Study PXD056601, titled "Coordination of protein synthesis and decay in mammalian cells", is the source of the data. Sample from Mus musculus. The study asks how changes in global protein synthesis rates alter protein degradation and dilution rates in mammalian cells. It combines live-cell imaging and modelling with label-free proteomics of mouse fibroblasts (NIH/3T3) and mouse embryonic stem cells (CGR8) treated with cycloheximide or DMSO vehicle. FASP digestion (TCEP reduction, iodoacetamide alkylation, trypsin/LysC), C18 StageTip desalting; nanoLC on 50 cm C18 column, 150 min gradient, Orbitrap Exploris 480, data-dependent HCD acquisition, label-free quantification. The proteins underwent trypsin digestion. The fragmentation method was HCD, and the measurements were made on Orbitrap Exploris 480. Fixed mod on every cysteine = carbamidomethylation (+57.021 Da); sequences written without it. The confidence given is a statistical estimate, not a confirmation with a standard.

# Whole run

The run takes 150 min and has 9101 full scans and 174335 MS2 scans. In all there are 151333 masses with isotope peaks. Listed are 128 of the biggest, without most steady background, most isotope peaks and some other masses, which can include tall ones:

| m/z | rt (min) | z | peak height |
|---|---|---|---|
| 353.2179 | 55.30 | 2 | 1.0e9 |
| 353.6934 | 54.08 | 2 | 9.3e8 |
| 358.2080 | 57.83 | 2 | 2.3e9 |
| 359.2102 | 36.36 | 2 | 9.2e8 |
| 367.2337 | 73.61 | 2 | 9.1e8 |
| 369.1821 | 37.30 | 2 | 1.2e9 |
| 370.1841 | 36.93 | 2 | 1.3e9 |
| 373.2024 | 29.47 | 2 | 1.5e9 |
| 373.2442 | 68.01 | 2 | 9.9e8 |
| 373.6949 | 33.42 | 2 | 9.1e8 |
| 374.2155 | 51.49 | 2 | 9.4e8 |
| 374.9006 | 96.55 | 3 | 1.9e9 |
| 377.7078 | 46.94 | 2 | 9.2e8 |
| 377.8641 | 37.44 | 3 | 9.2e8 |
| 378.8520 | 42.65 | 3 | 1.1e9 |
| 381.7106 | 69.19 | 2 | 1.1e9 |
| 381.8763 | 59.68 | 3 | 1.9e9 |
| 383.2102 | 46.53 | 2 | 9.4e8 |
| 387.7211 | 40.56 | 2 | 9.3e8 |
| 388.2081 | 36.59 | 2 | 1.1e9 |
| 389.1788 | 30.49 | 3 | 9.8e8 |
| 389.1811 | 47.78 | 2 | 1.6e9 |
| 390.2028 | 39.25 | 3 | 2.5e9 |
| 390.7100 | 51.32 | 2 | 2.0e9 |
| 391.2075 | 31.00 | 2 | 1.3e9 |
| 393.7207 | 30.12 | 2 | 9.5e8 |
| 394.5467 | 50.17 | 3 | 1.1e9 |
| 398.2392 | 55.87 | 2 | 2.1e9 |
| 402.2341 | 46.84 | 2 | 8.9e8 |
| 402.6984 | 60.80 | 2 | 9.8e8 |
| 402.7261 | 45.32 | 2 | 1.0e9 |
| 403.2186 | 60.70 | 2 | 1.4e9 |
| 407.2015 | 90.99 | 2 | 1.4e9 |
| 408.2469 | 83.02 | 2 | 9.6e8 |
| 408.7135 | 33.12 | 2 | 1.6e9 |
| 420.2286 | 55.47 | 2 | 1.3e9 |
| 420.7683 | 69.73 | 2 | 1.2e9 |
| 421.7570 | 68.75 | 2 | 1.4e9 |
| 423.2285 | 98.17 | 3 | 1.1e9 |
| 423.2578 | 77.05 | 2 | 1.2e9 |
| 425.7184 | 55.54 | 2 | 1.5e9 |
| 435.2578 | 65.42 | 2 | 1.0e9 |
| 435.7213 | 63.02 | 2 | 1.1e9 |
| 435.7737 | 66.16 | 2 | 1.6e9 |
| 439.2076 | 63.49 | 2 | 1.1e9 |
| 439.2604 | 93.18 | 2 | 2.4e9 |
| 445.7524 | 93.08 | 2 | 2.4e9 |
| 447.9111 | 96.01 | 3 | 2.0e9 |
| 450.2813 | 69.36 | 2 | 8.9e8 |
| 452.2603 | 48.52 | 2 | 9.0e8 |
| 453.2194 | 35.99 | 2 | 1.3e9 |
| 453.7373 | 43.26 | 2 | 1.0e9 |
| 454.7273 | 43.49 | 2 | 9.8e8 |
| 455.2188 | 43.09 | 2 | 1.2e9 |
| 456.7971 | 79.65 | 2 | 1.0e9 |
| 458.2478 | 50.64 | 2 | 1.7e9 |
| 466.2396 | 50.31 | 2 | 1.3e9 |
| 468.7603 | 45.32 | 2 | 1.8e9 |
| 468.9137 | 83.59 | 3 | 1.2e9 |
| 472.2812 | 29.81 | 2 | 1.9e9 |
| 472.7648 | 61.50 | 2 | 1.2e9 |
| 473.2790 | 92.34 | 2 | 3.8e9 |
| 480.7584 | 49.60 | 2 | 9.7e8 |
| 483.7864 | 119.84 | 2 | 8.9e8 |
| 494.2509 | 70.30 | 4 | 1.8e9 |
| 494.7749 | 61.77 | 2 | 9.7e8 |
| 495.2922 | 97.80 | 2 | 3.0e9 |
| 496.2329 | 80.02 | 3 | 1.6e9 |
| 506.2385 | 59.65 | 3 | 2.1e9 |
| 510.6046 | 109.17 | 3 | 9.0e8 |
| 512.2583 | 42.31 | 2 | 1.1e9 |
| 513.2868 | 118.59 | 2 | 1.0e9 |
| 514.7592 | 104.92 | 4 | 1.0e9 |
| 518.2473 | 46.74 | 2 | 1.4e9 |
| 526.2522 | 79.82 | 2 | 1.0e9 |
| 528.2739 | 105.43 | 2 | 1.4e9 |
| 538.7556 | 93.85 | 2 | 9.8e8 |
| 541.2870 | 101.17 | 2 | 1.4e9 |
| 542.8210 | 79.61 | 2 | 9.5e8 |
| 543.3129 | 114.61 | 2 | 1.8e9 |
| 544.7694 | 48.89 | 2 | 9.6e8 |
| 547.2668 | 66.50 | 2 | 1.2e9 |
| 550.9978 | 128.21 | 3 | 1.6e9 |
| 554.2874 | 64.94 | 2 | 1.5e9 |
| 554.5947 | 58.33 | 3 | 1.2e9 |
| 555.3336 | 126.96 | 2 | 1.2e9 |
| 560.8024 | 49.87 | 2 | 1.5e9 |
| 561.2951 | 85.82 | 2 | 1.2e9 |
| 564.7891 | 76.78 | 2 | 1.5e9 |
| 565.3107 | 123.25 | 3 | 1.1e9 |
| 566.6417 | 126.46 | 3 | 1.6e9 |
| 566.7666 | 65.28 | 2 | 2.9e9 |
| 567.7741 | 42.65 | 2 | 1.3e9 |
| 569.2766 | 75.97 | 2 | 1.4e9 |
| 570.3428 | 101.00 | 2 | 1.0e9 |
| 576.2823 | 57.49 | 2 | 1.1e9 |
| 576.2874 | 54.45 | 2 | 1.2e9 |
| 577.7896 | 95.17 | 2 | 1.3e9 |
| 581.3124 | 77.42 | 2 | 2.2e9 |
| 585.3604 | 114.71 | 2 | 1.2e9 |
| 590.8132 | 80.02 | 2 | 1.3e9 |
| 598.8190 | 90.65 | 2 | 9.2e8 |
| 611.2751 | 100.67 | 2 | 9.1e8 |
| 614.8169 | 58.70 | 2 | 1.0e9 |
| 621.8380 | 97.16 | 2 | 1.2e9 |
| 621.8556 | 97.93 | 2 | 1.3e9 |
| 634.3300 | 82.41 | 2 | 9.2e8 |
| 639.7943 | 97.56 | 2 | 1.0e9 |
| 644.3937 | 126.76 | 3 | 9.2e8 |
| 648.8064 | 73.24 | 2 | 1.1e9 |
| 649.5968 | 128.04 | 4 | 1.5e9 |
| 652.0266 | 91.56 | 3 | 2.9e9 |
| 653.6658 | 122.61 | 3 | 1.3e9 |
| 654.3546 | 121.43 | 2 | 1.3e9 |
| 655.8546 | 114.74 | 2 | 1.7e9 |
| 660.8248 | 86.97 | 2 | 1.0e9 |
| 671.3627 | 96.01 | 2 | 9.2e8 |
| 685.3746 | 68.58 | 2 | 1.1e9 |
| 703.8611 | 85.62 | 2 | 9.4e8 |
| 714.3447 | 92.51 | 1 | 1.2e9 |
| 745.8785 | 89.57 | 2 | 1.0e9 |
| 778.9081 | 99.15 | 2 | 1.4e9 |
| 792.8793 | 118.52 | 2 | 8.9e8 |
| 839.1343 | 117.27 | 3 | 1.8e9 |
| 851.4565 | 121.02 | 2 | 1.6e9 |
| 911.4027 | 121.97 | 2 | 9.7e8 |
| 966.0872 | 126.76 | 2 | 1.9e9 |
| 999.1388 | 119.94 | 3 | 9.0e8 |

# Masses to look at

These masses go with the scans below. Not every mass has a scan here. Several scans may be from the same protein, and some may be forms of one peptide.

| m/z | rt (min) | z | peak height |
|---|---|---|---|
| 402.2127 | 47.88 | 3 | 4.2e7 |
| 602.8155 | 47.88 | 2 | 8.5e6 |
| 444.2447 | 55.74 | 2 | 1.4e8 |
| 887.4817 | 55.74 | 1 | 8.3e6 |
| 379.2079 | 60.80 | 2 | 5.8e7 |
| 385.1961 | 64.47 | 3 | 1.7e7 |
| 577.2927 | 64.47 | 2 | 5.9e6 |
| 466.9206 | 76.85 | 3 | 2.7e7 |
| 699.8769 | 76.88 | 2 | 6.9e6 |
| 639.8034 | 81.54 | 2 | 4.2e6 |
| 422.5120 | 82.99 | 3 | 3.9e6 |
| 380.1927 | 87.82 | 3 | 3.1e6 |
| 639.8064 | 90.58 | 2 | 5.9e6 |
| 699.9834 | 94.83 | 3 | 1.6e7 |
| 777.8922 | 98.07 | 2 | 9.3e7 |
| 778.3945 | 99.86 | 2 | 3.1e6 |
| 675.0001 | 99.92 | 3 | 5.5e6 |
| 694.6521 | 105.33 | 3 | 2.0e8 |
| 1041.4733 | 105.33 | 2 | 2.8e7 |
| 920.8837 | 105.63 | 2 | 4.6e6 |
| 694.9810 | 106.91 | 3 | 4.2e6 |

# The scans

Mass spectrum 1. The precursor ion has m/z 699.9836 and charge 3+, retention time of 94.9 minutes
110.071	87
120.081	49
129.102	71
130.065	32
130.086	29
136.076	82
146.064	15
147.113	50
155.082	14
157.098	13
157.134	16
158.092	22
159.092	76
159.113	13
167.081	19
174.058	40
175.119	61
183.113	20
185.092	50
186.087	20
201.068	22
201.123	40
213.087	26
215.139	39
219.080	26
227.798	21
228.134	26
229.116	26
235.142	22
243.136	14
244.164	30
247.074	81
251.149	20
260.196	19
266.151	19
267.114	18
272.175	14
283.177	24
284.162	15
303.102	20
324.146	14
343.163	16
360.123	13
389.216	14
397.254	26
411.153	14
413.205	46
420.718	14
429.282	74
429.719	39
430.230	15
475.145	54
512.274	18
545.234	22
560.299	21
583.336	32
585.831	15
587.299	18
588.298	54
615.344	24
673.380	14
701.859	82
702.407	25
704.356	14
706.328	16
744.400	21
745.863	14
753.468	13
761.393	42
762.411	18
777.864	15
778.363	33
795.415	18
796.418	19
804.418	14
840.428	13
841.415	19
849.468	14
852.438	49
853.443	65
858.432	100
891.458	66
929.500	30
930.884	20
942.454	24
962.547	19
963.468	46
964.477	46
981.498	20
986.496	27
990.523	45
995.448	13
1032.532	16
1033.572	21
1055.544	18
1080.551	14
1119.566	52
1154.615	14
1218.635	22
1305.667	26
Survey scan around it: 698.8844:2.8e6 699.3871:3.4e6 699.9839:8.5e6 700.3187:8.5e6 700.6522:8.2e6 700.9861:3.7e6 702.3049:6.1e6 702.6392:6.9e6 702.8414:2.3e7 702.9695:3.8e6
Shortlist:
1) MDINAPDM(ox)DVQGPDWHLK (0.90)
Marked peaks: 147.113: y1, 260.196: y2, 397.254: y3, 583.336: y4, 795.415: y6, 852.438: y7, 247.074: b2, 545.234: b5, 129.102: y1-H2O, 130.086: y1-NH3, 963.468: y8-NH3, 219.080: a2, 110.071: imm H, 159.092: imm W, 964.477: y8-NH3 isotope

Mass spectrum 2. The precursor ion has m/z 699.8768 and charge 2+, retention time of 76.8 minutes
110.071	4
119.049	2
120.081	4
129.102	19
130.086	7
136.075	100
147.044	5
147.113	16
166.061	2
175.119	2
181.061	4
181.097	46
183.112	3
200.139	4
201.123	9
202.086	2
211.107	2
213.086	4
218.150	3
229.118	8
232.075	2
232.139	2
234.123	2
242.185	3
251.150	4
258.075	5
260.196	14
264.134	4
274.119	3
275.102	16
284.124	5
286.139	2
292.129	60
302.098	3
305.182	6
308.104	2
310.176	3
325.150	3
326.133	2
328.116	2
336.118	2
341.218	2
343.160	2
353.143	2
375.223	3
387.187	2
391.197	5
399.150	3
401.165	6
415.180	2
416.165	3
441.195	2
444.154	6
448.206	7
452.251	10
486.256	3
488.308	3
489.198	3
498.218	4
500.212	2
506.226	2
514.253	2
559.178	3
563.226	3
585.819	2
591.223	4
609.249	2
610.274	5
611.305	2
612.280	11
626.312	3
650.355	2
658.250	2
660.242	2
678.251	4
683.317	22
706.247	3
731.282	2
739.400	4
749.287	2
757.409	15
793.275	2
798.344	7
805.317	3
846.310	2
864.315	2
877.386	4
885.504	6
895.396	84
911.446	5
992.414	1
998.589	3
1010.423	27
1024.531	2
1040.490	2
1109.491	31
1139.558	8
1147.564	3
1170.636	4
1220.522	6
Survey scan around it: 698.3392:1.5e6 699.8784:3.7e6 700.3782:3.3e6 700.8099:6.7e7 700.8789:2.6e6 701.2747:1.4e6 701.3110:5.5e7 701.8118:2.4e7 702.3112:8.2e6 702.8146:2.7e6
Shortlist:
1) VEGDLKGPDIDIK (0.99)
Marked peaks: 147.113: y1, 260.196: y2, 375.223: y3, 488.308: y4, 757.409: y7, 885.504: y8, 998.589: y9, 1170.636: y11, 585.819: y11++, 229.118: b2, 286.139: b3, 401.165: b4, 514.253: b5, 911.446: b9, 1024.531: b10, 1139.558: b11, 129.102: y1-H2O, 130.086: y1-NH3, 242.185: y2-H2O, 739.400: y7-H2O, 211.107: b2-H2O, 201.123: a2, 486.256: a5
Likely interfering peptide: YQVDPDACFSAK/2 at m/z 700.81, with 218.150: y2, 292.129: b2, 305.182: y3, 391.197: b3, 452.251: y4, 506.226: b4, 612.280: y5, 683.317: y6, 798.344: y7, 895.396: y8, 1010.423: y9, 1109.491: y10

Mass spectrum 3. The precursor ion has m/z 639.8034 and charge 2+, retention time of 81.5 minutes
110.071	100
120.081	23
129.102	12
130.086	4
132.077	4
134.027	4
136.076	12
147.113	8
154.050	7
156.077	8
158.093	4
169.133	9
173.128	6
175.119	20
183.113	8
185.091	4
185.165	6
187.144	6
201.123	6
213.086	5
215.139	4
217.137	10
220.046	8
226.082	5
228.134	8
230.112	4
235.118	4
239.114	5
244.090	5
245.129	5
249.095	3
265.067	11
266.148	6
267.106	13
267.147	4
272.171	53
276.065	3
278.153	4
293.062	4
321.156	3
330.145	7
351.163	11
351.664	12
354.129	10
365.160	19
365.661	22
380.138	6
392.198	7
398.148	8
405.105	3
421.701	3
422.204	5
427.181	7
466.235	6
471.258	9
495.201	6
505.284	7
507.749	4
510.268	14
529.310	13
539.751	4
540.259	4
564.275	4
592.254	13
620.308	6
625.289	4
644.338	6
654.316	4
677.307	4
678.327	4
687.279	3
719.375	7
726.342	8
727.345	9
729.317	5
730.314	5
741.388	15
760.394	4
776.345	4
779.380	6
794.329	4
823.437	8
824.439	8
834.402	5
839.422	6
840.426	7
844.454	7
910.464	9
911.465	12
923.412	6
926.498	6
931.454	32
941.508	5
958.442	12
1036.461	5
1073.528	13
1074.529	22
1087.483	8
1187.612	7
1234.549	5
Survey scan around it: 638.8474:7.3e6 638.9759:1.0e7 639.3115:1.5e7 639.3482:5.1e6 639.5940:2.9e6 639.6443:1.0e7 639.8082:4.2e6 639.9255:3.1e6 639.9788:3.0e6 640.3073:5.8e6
Shortlist:
1) ISM(ox)PDVDLNMK (0.90)
Marked peaks: 147.113: y1, 278.153: y2, 392.198: y3, 505.284: y4, 620.308: y5, 719.375: y6, 834.402: y7, 931.454: y8, 466.235: y8++, 539.751: y9++, 201.123: b2, 129.102: y1-H2O, 130.086: y1-NH3, 507.749: y9-CH4SO++, 183.113: b2-H2O, 330.145: b3-H2O, 173.128: a2
Likely interfering peptide: HEMPPHIYAITDTAYR/3 at m/z 638.98, with 175.119: y1, 398.148: b3, 495.201: b4, 510.268: y4, 592.254: b5, 726.342: y6, 729.317: b6, 839.422: y7, 910.464: y8, 1073.528: y9

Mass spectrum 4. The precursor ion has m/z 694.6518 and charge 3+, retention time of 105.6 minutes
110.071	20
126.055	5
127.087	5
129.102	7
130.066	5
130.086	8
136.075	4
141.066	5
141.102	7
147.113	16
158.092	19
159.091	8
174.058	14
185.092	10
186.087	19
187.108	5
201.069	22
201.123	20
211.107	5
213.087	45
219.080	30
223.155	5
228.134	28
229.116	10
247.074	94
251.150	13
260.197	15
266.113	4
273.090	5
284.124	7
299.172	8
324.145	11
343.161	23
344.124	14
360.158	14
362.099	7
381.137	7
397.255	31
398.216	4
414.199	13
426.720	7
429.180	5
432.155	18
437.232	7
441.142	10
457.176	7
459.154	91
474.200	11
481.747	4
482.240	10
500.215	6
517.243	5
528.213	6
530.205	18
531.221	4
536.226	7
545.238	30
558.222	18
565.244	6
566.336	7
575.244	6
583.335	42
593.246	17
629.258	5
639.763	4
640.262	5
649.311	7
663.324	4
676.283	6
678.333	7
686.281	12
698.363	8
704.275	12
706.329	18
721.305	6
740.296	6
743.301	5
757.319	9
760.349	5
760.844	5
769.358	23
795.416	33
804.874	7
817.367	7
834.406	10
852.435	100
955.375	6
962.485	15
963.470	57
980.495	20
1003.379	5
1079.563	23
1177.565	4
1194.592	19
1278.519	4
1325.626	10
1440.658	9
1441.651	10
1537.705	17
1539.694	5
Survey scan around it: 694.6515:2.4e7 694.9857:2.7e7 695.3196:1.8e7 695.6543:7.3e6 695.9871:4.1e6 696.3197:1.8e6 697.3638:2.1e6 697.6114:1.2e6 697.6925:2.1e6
Against scan 1, the neutral mass is about 16.00 Da lighter. Recurring here: scan 1's b2, b5, y1, y2, y3, y4, y6 and y7.
Shortlist:
1) MDINAPDMDVQGPDWHLK (0.99)
Marked peaks: 147.113: y1, 260.197: y2, 397.255: y3, 583.335: y4, 698.363: y5, 795.416: y6, 852.435: y7, 426.720: y7++, 980.495: y8, 1079.563: y9, 1194.592: y10, 1325.626: y11, 663.324: y11++, 1440.658: y12, 1537.705: y13, 769.358: y13++, 804.874: y14++, 247.074: b2, 360.158: b3, 474.200: b4, 545.238: b5, 757.319: b7, 1003.379: b9, 129.102: y1-H2O, 130.086: y1-NH3, 962.485: y8-H2O, 963.470: y8-NH3, 481.747: y8-H2O++, 482.240: y8-NH3++, 1177.565: y10-NH3, 760.349: y13-H2O++, 760.844: y13-NH3++, 457.176: b4-NH3, 528.213: b5-NH3, 740.296: b7-NH3, 219.080: a2, 517.243: a5, 158.092: int. NA-CO, 185.092: int. PD-CO, 186.087: int. NA, 201.123: int. DI-CO, 213.087: int. PD, 223.155: int. HL-CO, 228.134: int. IN, 229.116: int. DI, 251.150: int. HL, 284.124: int. APD, 299.172: int. INA, 324.145: int. WH, 343.161: int. DIN, 344.124: int. PDM, 362.099: int. DMD, 414.199: int. DINA, 437.232: int. WHL, 459.154: int. PDMD, 536.226: int. PDWH, 558.222: int. PDMDV, 649.311: int. PDWHL, 686.281: int. PDMDVQ, 110.071: imm H, 159.091: imm W, 1441.651: y12 isotope

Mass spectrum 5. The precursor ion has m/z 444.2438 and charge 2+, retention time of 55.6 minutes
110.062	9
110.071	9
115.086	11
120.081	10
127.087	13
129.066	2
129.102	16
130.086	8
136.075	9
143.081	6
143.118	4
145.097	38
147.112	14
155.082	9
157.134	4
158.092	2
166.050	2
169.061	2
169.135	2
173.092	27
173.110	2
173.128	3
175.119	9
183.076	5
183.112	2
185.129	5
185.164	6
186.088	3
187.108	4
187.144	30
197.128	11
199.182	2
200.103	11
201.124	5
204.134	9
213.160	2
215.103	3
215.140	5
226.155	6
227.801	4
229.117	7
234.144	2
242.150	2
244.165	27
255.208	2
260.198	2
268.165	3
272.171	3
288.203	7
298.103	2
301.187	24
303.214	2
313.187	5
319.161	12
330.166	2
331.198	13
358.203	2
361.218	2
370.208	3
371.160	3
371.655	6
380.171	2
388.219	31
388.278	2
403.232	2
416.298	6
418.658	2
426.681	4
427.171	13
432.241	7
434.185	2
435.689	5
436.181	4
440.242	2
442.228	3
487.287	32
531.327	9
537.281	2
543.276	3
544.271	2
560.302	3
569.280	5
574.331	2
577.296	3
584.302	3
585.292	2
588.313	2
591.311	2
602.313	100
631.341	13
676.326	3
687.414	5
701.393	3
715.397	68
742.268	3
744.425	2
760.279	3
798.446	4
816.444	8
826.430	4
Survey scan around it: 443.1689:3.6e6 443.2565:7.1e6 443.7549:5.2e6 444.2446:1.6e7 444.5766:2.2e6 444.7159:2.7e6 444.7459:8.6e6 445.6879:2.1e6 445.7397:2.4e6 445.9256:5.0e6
Shortlist:
1) ATIDVSGPK (0.99)
Marked peaks: 147.112: y1, 244.165: y2, 301.187: y3, 388.219: y4, 487.287: y5, 602.313: y6, 715.397: y7, 358.203: y7++, 816.444: y8, 173.092: b2, 129.102: y1-H2O, 130.086: y1-NH3, 226.155: y2-H2O, 370.208: y4-H2O, 584.302: y6-H2O, 585.292: y6-NH3, 155.082: b2-H2O, 268.165: b3-H2O, 145.097: a2, 187.108: int. VS, 187.144: int. TI-CO, 197.128: int. TI-H2O, 201.124: int. ID-CO, 215.103: int. DV, 215.140: int. TI, 229.117: int. ID, 330.166: int. TID

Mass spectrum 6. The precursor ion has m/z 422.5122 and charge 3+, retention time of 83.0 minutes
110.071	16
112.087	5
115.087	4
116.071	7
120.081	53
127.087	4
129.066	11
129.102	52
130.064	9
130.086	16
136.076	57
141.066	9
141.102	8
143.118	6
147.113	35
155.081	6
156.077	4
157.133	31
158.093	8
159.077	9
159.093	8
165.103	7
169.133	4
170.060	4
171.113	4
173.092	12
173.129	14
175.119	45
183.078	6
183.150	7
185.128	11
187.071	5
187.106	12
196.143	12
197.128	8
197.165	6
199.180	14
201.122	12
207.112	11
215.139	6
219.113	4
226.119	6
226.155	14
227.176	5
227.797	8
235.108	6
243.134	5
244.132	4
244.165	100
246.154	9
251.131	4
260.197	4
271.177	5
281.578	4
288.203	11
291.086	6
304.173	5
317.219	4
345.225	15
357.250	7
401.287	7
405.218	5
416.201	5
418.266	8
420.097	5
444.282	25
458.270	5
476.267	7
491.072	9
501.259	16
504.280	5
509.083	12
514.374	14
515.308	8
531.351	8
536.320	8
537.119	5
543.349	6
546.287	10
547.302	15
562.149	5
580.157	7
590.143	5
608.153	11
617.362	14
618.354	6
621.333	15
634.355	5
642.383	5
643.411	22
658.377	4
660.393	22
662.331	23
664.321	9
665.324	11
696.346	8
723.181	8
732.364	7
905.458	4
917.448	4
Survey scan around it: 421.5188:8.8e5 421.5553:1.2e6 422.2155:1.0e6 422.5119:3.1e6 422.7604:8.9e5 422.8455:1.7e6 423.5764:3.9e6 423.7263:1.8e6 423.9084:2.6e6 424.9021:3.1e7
Shortlist:
1) GEGPDVDVSLPK, carrying an iron(III) ion in place of three protons (+52.911 Da) at an undetermined site (0.90)
Marked peaks: 147.113: y1, 244.165: y2, 357.250: y3, 444.282: y4, 543.349: y5, 658.377: y6, 187.071: b2, 509.083: b5, 608.153: b6, 723.181: b7, 129.102: y1-H2O, 130.086: y1-NH3, 226.155: y2-H2O, 491.072: b5-H2O, 590.143: b6-H2O, 159.077: a2, 580.157: a6

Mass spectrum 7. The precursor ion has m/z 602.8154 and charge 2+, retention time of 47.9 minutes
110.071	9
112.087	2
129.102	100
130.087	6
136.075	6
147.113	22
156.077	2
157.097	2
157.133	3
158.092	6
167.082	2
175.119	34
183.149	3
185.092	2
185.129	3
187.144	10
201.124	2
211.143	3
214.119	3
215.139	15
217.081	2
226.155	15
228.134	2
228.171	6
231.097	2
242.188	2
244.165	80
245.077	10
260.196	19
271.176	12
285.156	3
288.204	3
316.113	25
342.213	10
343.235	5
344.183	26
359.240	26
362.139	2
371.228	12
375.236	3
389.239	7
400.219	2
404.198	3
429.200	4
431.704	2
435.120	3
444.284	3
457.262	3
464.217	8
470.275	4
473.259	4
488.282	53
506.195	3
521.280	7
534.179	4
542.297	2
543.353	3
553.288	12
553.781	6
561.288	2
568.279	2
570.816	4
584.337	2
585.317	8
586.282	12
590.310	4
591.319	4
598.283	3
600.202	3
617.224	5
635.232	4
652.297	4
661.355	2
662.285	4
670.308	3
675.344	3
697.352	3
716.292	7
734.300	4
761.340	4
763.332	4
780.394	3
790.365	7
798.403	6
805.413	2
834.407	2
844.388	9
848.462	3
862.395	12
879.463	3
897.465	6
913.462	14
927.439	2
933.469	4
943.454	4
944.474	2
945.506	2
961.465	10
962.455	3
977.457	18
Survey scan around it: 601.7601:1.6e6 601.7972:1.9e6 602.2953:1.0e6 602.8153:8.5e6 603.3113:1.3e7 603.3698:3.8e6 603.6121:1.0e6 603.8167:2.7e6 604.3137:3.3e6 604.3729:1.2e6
Shortlist:
1) VKGDM(ox)DVTVPK (0.99)
Marked peaks: 147.113: y1, 244.165: y2, 343.235: y3, 444.284: y4, 543.353: y5, 805.413: y7, 977.457: y9, 553.288: y10++, 228.171: b2, 400.219: b4, 662.285: b6, 761.340: b7, 862.395: b8, 431.704: b8++, 961.465: b9, 129.102: y1-H2O, 130.087: y1-NH3, 226.155: y2-H2O, 913.462: y9-CH4SO, 521.280: y10-CH4SO++, 211.143: b2-NH3, 598.283: b6-CH4SO, 697.352: b7-CH4SO, 798.403: b8-CH4SO, 844.388: b8-H2O, 897.465: b9-CH4SO, 943.454: b9-H2O, 834.407: a8, 933.469: a9, 570.816: p-CH4SO++, 362.139: int. M(ox)DV, 435.120: int. GDM(ox)D

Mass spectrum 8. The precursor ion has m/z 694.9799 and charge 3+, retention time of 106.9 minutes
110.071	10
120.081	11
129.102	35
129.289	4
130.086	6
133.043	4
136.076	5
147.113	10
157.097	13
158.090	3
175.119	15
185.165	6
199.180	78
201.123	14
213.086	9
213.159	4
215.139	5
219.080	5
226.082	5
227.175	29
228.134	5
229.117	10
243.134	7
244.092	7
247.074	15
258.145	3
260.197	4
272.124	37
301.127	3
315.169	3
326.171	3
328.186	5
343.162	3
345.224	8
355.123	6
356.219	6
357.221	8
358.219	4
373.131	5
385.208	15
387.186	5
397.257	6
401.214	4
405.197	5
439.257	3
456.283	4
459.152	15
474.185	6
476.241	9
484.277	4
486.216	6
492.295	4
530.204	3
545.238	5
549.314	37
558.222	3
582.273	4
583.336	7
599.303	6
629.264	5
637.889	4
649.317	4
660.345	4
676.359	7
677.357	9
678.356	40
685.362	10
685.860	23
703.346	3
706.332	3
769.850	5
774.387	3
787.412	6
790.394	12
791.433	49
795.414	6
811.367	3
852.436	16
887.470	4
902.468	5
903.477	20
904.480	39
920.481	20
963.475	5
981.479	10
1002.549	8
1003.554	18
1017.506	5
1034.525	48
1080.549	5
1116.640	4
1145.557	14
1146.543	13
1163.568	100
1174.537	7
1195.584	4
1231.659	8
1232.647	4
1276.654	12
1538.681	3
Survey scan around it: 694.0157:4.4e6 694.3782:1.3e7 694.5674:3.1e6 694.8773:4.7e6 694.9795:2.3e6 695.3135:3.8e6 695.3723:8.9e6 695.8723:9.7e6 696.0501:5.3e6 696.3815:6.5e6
Compared with scan 4, this peptide measures about 0.98 Da heavier. Recurring here: scan 4's b2, b5, y1, y2, y3, y4, y6 and y7. Moved by the same mass, divided by the ion's charge: scan 4's y8 to 981.479, y9 to 1080.549, y13 to 1538.681, y13++ to 769.850.
Shortlist:
1) MDINAPDMDVQ(deam)GPDWHLK (0.90)
Marked peaks: 147.113: y1, 260.197: y2, 397.257: y3, 583.336: y4, 795.414: y6, 852.436: y7, 981.479: y8, 1080.549: y9, 1538.681: y13, 769.850: y13++, 247.074: b2, 545.238: b5, 129.102: y1-H2O, 130.086: y1-NH3, 963.475: y8-H2O, 219.080: a2, 110.071: imm H

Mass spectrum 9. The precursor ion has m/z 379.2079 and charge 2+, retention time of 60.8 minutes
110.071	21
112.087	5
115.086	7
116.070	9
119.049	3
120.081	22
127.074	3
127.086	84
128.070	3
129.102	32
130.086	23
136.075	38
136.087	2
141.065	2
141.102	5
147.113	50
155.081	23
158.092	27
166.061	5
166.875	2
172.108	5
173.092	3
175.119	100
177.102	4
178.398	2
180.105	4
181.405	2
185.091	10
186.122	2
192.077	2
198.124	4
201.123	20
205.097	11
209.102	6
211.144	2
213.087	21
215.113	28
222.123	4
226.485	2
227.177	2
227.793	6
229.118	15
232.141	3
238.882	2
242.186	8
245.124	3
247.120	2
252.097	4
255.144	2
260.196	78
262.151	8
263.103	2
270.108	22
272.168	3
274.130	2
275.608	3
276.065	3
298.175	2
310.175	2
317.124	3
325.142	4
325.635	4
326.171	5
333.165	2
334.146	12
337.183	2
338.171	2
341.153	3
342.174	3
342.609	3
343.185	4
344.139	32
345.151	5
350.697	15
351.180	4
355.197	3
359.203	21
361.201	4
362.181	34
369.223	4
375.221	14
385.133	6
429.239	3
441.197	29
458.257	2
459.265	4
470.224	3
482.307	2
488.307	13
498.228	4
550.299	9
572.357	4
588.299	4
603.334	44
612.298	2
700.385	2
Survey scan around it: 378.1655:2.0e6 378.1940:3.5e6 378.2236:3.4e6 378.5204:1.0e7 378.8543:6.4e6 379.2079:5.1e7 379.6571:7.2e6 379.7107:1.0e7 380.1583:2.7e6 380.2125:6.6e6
Relative to scan 2, the neutral mass is about 641.34 Da lighter. The peaks in common include that scan's y1, y2, y3 and y4. Shifted by that mass: that scan's b9 to 270.108 (b3 here).
Shortlist:
1) GPDIDIK (0.99)
Marked peaks: 147.113: y1, 260.196: y2, 375.221: y3, 488.307: y4, 603.334: y5, 700.385: y6, 350.697: y6++, 155.081: b2, 270.108: b3, 129.102: y1-H2O, 130.086: y1-NH3, 242.186: y2-H2O, 252.097: b3-H2O, 127.086: a2, 326.171: int. PDI, 441.197: int. PDID

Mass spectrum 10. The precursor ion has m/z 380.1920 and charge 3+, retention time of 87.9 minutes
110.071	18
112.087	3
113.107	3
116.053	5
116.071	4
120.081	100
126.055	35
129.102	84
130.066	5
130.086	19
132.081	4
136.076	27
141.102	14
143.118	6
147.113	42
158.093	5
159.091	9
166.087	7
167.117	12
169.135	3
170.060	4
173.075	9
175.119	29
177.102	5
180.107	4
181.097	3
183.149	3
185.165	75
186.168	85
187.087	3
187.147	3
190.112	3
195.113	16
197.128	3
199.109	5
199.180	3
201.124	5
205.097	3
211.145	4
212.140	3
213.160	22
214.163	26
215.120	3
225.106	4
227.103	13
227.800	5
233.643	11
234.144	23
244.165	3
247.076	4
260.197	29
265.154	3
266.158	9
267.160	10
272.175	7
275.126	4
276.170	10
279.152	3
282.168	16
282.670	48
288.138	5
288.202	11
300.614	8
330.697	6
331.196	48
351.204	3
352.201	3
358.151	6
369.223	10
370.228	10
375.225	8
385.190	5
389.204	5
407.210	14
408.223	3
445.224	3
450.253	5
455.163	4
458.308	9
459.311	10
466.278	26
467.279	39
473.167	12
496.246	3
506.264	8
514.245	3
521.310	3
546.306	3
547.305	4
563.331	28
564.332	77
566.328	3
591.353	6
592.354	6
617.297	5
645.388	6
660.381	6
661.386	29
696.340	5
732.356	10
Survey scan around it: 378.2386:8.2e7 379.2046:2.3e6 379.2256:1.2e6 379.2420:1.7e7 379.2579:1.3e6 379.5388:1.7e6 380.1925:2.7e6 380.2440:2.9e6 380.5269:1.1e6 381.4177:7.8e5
Shortlist:
1) FKMPEMN(deam)IK (0.95)
Marked peaks: 147.113: y1, 260.197: y2, 375.225: y3, 506.264: y4, 732.356: y6, 496.246: y8++, 276.170: b2, 407.210: b3, 129.102: y1-H2O, 130.086: y1-NH3, 617.297: y5-H2O, 389.204: b3-H2O, 120.081: imm F

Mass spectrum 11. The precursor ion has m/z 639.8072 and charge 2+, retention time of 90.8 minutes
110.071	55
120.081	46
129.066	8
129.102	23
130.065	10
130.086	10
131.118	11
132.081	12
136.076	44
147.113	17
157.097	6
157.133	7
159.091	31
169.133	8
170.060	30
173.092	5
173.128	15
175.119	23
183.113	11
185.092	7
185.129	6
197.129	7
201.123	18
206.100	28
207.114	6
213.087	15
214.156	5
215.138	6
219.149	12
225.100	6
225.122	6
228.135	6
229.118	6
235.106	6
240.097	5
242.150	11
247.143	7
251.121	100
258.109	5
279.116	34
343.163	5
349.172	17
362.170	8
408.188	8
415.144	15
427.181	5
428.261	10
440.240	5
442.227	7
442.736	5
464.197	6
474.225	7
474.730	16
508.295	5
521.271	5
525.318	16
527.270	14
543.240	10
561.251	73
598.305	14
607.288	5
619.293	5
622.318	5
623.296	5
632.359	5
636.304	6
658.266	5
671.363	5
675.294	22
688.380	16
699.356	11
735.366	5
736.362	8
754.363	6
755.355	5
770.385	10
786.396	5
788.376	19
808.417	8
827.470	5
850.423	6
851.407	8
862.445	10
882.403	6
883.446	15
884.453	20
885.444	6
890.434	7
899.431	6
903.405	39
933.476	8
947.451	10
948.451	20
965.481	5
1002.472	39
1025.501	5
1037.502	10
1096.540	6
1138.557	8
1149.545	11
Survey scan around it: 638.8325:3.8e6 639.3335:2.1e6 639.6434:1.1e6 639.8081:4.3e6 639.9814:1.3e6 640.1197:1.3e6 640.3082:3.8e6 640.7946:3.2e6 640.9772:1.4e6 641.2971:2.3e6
Shortlist:
1) ISMPDVDLNM(ox)K (0.90)
Marked peaks: 147.113: y1, 408.188: y3, 521.271: y4, 636.304: y5, 735.366: y6, 947.451: y8, 474.225: y8++, 201.123: b2, 129.102: y1-H2O, 130.086: y1-NH3, 786.396: y7-CH4SO, 883.446: y8-CH4SO, 442.227: y8-CH4SO++, 183.113: b2-H2O, 173.128: a2

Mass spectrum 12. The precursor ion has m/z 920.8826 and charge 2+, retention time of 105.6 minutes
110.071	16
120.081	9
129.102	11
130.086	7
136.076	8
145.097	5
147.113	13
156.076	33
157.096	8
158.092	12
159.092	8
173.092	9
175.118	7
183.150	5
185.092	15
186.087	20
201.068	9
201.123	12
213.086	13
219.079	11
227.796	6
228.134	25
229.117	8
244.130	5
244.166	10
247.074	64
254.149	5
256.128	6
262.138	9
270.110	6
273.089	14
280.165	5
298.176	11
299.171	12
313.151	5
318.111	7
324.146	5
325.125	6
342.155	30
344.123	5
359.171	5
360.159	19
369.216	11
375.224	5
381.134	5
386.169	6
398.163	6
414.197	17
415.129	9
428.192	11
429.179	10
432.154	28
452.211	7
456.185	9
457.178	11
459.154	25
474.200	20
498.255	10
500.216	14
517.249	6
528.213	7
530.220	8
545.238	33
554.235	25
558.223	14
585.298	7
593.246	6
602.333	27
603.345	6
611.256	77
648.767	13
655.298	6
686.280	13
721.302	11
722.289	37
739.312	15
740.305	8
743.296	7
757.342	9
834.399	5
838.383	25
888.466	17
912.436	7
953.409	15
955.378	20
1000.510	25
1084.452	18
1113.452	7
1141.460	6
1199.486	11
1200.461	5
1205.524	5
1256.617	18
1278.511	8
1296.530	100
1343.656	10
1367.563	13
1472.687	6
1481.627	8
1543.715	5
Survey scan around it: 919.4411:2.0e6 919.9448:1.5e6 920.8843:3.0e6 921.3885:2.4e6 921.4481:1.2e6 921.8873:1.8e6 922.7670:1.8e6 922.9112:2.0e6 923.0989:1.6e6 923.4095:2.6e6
Against scan 4, this peptide measures about 241.18 Da lighter. The peaks in common include scan 4's b2, b3, b4 and b5. Moved by the same mass: that scan's y3 to 156.076 (y1 here), y4 to 342.155 (y2 here), y5 to 457.178 (y3 here), y6 to 554.235 (y4 here), y7 to 611.256 (y5 here).
Shortlist:
1) MDINAPDMDVQGPDWH (0.99)
Marked peaks: 156.076: y1, 342.155: y2, 457.178: y3, 554.235: y4, 611.256: y5, 739.312: y6, 838.383: y7, 953.409: y8, 1084.452: y9, 1199.486: y10, 1296.530: y11, 648.767: y11++, 1367.563: y12, 247.074: b2, 360.159: b3, 474.200: b4, 545.238: b5, 324.146: y2-H2O, 593.246: y5-H2O, 721.302: y6-H2O, 722.289: y6-NH3, 1278.511: y11-H2O, 456.185: b4-H2O, 528.213: b5-NH3, 219.079: a2, 158.092: int. NA-CO, 185.092: int. PD-CO, 186.087: int. NA, 201.123: int. DI-CO, 213.086: int. PD, 228.134: int. IN, 229.117: int. DI, 270.110: int. GPD, 299.171: int. INA, 414.197: int. DINA, 459.154: int. PDMD, 558.223: int. PDMDV, 686.280: int. PDMDVQ, 110.071: imm H, 159.092: imm W

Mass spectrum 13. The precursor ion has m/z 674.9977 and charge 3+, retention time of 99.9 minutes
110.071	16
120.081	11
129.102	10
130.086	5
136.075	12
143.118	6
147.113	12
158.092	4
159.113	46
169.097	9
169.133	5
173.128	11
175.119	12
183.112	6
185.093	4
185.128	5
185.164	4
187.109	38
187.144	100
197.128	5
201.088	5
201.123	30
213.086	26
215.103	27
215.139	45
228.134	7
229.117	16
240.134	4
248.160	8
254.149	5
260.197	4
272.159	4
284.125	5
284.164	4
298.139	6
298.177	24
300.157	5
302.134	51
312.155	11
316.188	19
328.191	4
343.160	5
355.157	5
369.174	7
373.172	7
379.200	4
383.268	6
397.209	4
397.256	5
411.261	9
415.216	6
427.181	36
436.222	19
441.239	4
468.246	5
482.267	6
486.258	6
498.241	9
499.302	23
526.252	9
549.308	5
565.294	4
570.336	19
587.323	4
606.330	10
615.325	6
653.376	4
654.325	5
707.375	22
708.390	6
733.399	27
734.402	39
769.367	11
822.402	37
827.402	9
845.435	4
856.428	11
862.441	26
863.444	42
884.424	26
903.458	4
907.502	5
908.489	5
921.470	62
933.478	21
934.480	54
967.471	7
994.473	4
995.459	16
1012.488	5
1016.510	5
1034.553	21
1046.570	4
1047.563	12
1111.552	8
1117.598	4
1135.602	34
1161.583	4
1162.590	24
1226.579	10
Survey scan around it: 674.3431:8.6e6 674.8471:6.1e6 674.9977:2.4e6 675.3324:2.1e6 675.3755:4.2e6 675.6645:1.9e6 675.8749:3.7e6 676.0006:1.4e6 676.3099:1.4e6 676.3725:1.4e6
Shortlist:
1) VDISAPDVDVQGPDW(diox)HLK (0.90)
Marked peaks: 147.113: y1, 260.197: y2, 397.256: y3, 615.325: y4, 827.402: y6, 884.424: y7, 1012.488: y8, 1111.552: y9, 1226.579: y10, 769.367: y13++, 215.103: b2, 415.216: b4, 486.258: b5, 129.102: y1-H2O, 130.086: y1-NH3, 994.473: y8-H2O, 995.459: y8-NH3, 654.325: y11-H2O++, 397.209: b4-H2O, 468.246: b5-H2O, 565.294: b6-H2O, 187.109: a2, 110.071: imm H

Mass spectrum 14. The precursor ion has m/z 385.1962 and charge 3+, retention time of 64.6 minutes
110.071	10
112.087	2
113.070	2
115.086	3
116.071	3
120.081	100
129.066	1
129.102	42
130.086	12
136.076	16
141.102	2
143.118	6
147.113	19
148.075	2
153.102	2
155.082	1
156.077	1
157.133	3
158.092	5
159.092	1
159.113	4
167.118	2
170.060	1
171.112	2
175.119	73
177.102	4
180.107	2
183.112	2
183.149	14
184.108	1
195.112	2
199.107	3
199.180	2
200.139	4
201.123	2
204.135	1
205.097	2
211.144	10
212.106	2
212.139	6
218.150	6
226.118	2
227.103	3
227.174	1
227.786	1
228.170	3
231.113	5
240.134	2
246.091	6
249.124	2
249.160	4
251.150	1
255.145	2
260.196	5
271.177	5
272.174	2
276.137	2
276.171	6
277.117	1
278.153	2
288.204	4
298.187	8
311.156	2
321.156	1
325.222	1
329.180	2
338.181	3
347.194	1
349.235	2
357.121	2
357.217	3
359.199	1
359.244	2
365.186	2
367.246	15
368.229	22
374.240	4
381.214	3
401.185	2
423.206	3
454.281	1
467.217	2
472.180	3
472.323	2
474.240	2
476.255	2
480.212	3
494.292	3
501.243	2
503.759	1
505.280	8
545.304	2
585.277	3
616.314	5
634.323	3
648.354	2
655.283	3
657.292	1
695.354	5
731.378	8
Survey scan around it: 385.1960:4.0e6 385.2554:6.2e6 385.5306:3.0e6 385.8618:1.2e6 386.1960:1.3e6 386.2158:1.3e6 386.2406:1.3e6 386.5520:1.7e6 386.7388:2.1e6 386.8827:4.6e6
Compared with scan 10, this peptide measures about 15.01 Da heavier. The peaks in common include scan 10's b2, y1 and y2. Shifted by that mass, divided by the ion's charge: that scan's y8++ to 503.759.
Shortlist:
1) FKM(ox)PEMNIK (0.99)
Marked peaks: 147.113: y1, 260.196: y2, 374.240: y3, 505.280: y4, 634.323: y5, 731.378: y6, 503.759: y8++, 276.171: b2, 423.206: b3, 212.106: b3++, 129.102: y1-H2O, 130.086: y1-NH3, 357.217: y3-NH3, 616.314: y5-H2O, 120.081: imm F

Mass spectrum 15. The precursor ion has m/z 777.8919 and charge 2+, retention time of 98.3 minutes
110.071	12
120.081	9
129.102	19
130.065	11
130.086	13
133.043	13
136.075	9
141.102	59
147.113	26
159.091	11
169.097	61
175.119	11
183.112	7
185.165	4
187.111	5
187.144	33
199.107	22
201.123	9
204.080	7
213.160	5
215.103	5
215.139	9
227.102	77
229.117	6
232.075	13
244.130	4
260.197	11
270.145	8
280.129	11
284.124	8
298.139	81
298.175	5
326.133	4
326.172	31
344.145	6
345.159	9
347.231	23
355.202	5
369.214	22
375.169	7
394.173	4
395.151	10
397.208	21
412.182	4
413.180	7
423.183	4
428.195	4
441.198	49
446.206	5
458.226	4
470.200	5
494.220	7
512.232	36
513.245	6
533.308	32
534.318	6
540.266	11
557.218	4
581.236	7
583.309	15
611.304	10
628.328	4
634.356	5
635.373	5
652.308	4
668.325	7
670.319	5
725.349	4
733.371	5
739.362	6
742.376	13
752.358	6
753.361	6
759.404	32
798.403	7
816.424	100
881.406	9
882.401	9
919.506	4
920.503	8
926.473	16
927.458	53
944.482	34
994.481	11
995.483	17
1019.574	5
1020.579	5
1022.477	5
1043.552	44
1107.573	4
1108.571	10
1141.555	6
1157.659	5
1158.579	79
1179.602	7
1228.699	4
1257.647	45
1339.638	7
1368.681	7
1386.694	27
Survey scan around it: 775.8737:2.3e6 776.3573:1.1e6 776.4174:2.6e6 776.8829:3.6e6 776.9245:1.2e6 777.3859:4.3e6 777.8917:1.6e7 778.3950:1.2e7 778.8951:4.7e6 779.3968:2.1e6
Shortlist:
1) APEVDVQGPEWSLK (0.99)
Marked peaks: 147.113: y1, 260.197: y2, 347.231: y3, 533.308: y4, 759.404: y6, 816.424: y7, 944.482: y8, 1043.552: y9, 1158.579: y10, 1257.647: y11, 1386.694: y12, 742.376: y13++, 169.097: b2, 298.139: b3, 397.208: b4, 512.232: b5, 611.304: b6, 739.362: b7, 1022.477: b10, 129.102: y1-H2O, 130.086: y1-NH3, 926.473: y8-H2O, 927.458: y8-NH3, 1141.555: y10-NH3, 1368.681: y12-H2O, 733.371: y13-H2O++, 280.129: b3-H2O, 494.220: b5-H2O, 141.102: a2, 270.145: a3, 369.214: a4, 583.309: a6, 994.481: a10, 183.112: int. SL-H2O, 199.107: int. PE-CO, 201.123: int. SL, 215.103: int. VD, 227.102: int. PE, 229.117: int. EV, 284.124: int. GPE, 326.133: int. EVD-H2O, 326.172: int. PEV, 344.145: int. EVD, 412.182: int. QGPE, 413.180: int. PEW, 441.198: int. PEVD, 470.200: int. GPEW, 540.266: int. PEVDV, 668.325: int. PEVDVQ, 159.091: imm W

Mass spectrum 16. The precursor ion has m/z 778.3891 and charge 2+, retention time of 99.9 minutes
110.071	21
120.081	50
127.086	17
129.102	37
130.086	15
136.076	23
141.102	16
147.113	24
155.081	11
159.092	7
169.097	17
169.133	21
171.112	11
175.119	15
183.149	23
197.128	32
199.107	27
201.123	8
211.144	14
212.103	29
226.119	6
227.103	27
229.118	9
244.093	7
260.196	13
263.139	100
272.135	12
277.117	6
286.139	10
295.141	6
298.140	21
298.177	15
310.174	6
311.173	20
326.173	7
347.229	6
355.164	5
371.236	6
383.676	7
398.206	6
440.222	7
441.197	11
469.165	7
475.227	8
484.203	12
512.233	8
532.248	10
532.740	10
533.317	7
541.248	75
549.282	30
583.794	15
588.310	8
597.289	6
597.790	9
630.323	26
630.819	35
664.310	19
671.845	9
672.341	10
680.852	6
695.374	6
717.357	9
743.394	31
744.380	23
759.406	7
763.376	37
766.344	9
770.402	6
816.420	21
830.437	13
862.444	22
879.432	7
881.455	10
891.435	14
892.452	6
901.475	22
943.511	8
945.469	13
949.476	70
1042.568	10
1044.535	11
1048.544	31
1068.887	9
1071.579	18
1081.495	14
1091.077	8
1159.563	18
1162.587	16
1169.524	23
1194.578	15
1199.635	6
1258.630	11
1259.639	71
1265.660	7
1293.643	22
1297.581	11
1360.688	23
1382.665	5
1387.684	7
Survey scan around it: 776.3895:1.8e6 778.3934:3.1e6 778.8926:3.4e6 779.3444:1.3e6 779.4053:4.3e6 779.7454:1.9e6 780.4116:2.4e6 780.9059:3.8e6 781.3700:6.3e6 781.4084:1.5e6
Compared with scan 15, this peptide measures about 0.99 Da heavier. Recurring here: that scan's b2, b3, b5, y1, y2, y3, y6 and y7. Shifted by that mass: scan 15's y8 to 945.469, y9 to 1044.535, y10 to 1159.563, y11 to 1258.630, y12 to 1387.684.
Shortlist:
1) APEVDVQ(deam)GPEWSLK (0.90)
Marked peaks: 147.113: y1, 260.196: y2, 347.229: y3, 759.406: y6, 816.420: y7, 945.469: y8, 1044.535: y9, 1159.563: y10, 1258.630: y11, 1387.684: y12, 169.097: b2, 298.140: b3, 512.233: b5, 129.102: y1-H2O, 130.086: y1-NH3, 141.102: a2, 159.092: imm W

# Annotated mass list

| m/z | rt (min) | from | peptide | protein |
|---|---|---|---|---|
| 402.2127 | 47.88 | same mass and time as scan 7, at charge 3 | VKGDM(ox)DVTVPK | Ahnak |
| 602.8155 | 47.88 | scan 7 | VKGDM(ox)DVTVPK | Ahnak |
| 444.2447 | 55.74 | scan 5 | ATIDVSGPK | Ahnak |
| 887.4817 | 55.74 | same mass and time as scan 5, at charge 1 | ATIDVSGPK | Ahnak |
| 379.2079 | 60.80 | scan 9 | GPDIDIK | Ahnak |
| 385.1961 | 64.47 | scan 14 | FKM(ox)PEMNIK | Ahnak |
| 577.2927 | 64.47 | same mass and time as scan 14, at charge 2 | FKM(ox)PEMNIK | Ahnak |
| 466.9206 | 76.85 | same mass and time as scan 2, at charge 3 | VEGDLKGPDIDIK | Ahnak |
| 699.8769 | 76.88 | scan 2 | VEGDLKGPDIDIK | Ahnak |
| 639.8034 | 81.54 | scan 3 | ISM(ox)PDVDLNMK | Ahnak |
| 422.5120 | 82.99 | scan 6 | GEGPDVDVSLPK with an iron(III) ion in place of three protons (+52.911 Da); the site is not settled | Ahnak |
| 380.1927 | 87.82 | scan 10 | FKMPEMN(deam)IK | Ahnak |
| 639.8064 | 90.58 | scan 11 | ISMPDVDLNM(ox)K | Ahnak |
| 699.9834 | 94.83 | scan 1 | MDINAPDM(ox)DVQGPDWHLK | Ahnak |
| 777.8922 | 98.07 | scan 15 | APEVDVQGPEWSLK | Ahnak |
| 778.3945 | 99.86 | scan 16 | APEVDVQ(deam)GPEWSLK | Ahnak |
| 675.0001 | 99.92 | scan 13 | VDISAPDVDVQGPDW(diox)HLK | Ahnak |
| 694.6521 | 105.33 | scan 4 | MDINAPDMDVQGPDWHLK | Ahnak |
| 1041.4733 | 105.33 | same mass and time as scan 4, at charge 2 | MDINAPDMDVQGPDWHLK | Ahnak |
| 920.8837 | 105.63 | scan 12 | MDINAPDMDVQGPDWH | Ahnak |
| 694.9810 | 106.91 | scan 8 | MDINAPDMDVQ(deam)GPDWHLK | Ahnak |

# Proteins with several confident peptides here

- Scans 1, 2, 3, 4, 5, 6, 7, 8, 9, 10, 11, 12, 13, 14, 15 and 16: 11 peptides of AHNAK nucleoprotein (Ahnak, E9Q616). These scans cover residues 1111-1124, 1140-1160, 1194-1204, 1208-1218, 1235-1252, 1308-1316, 1343-1355 and 1359-1376 of its 5656 residues.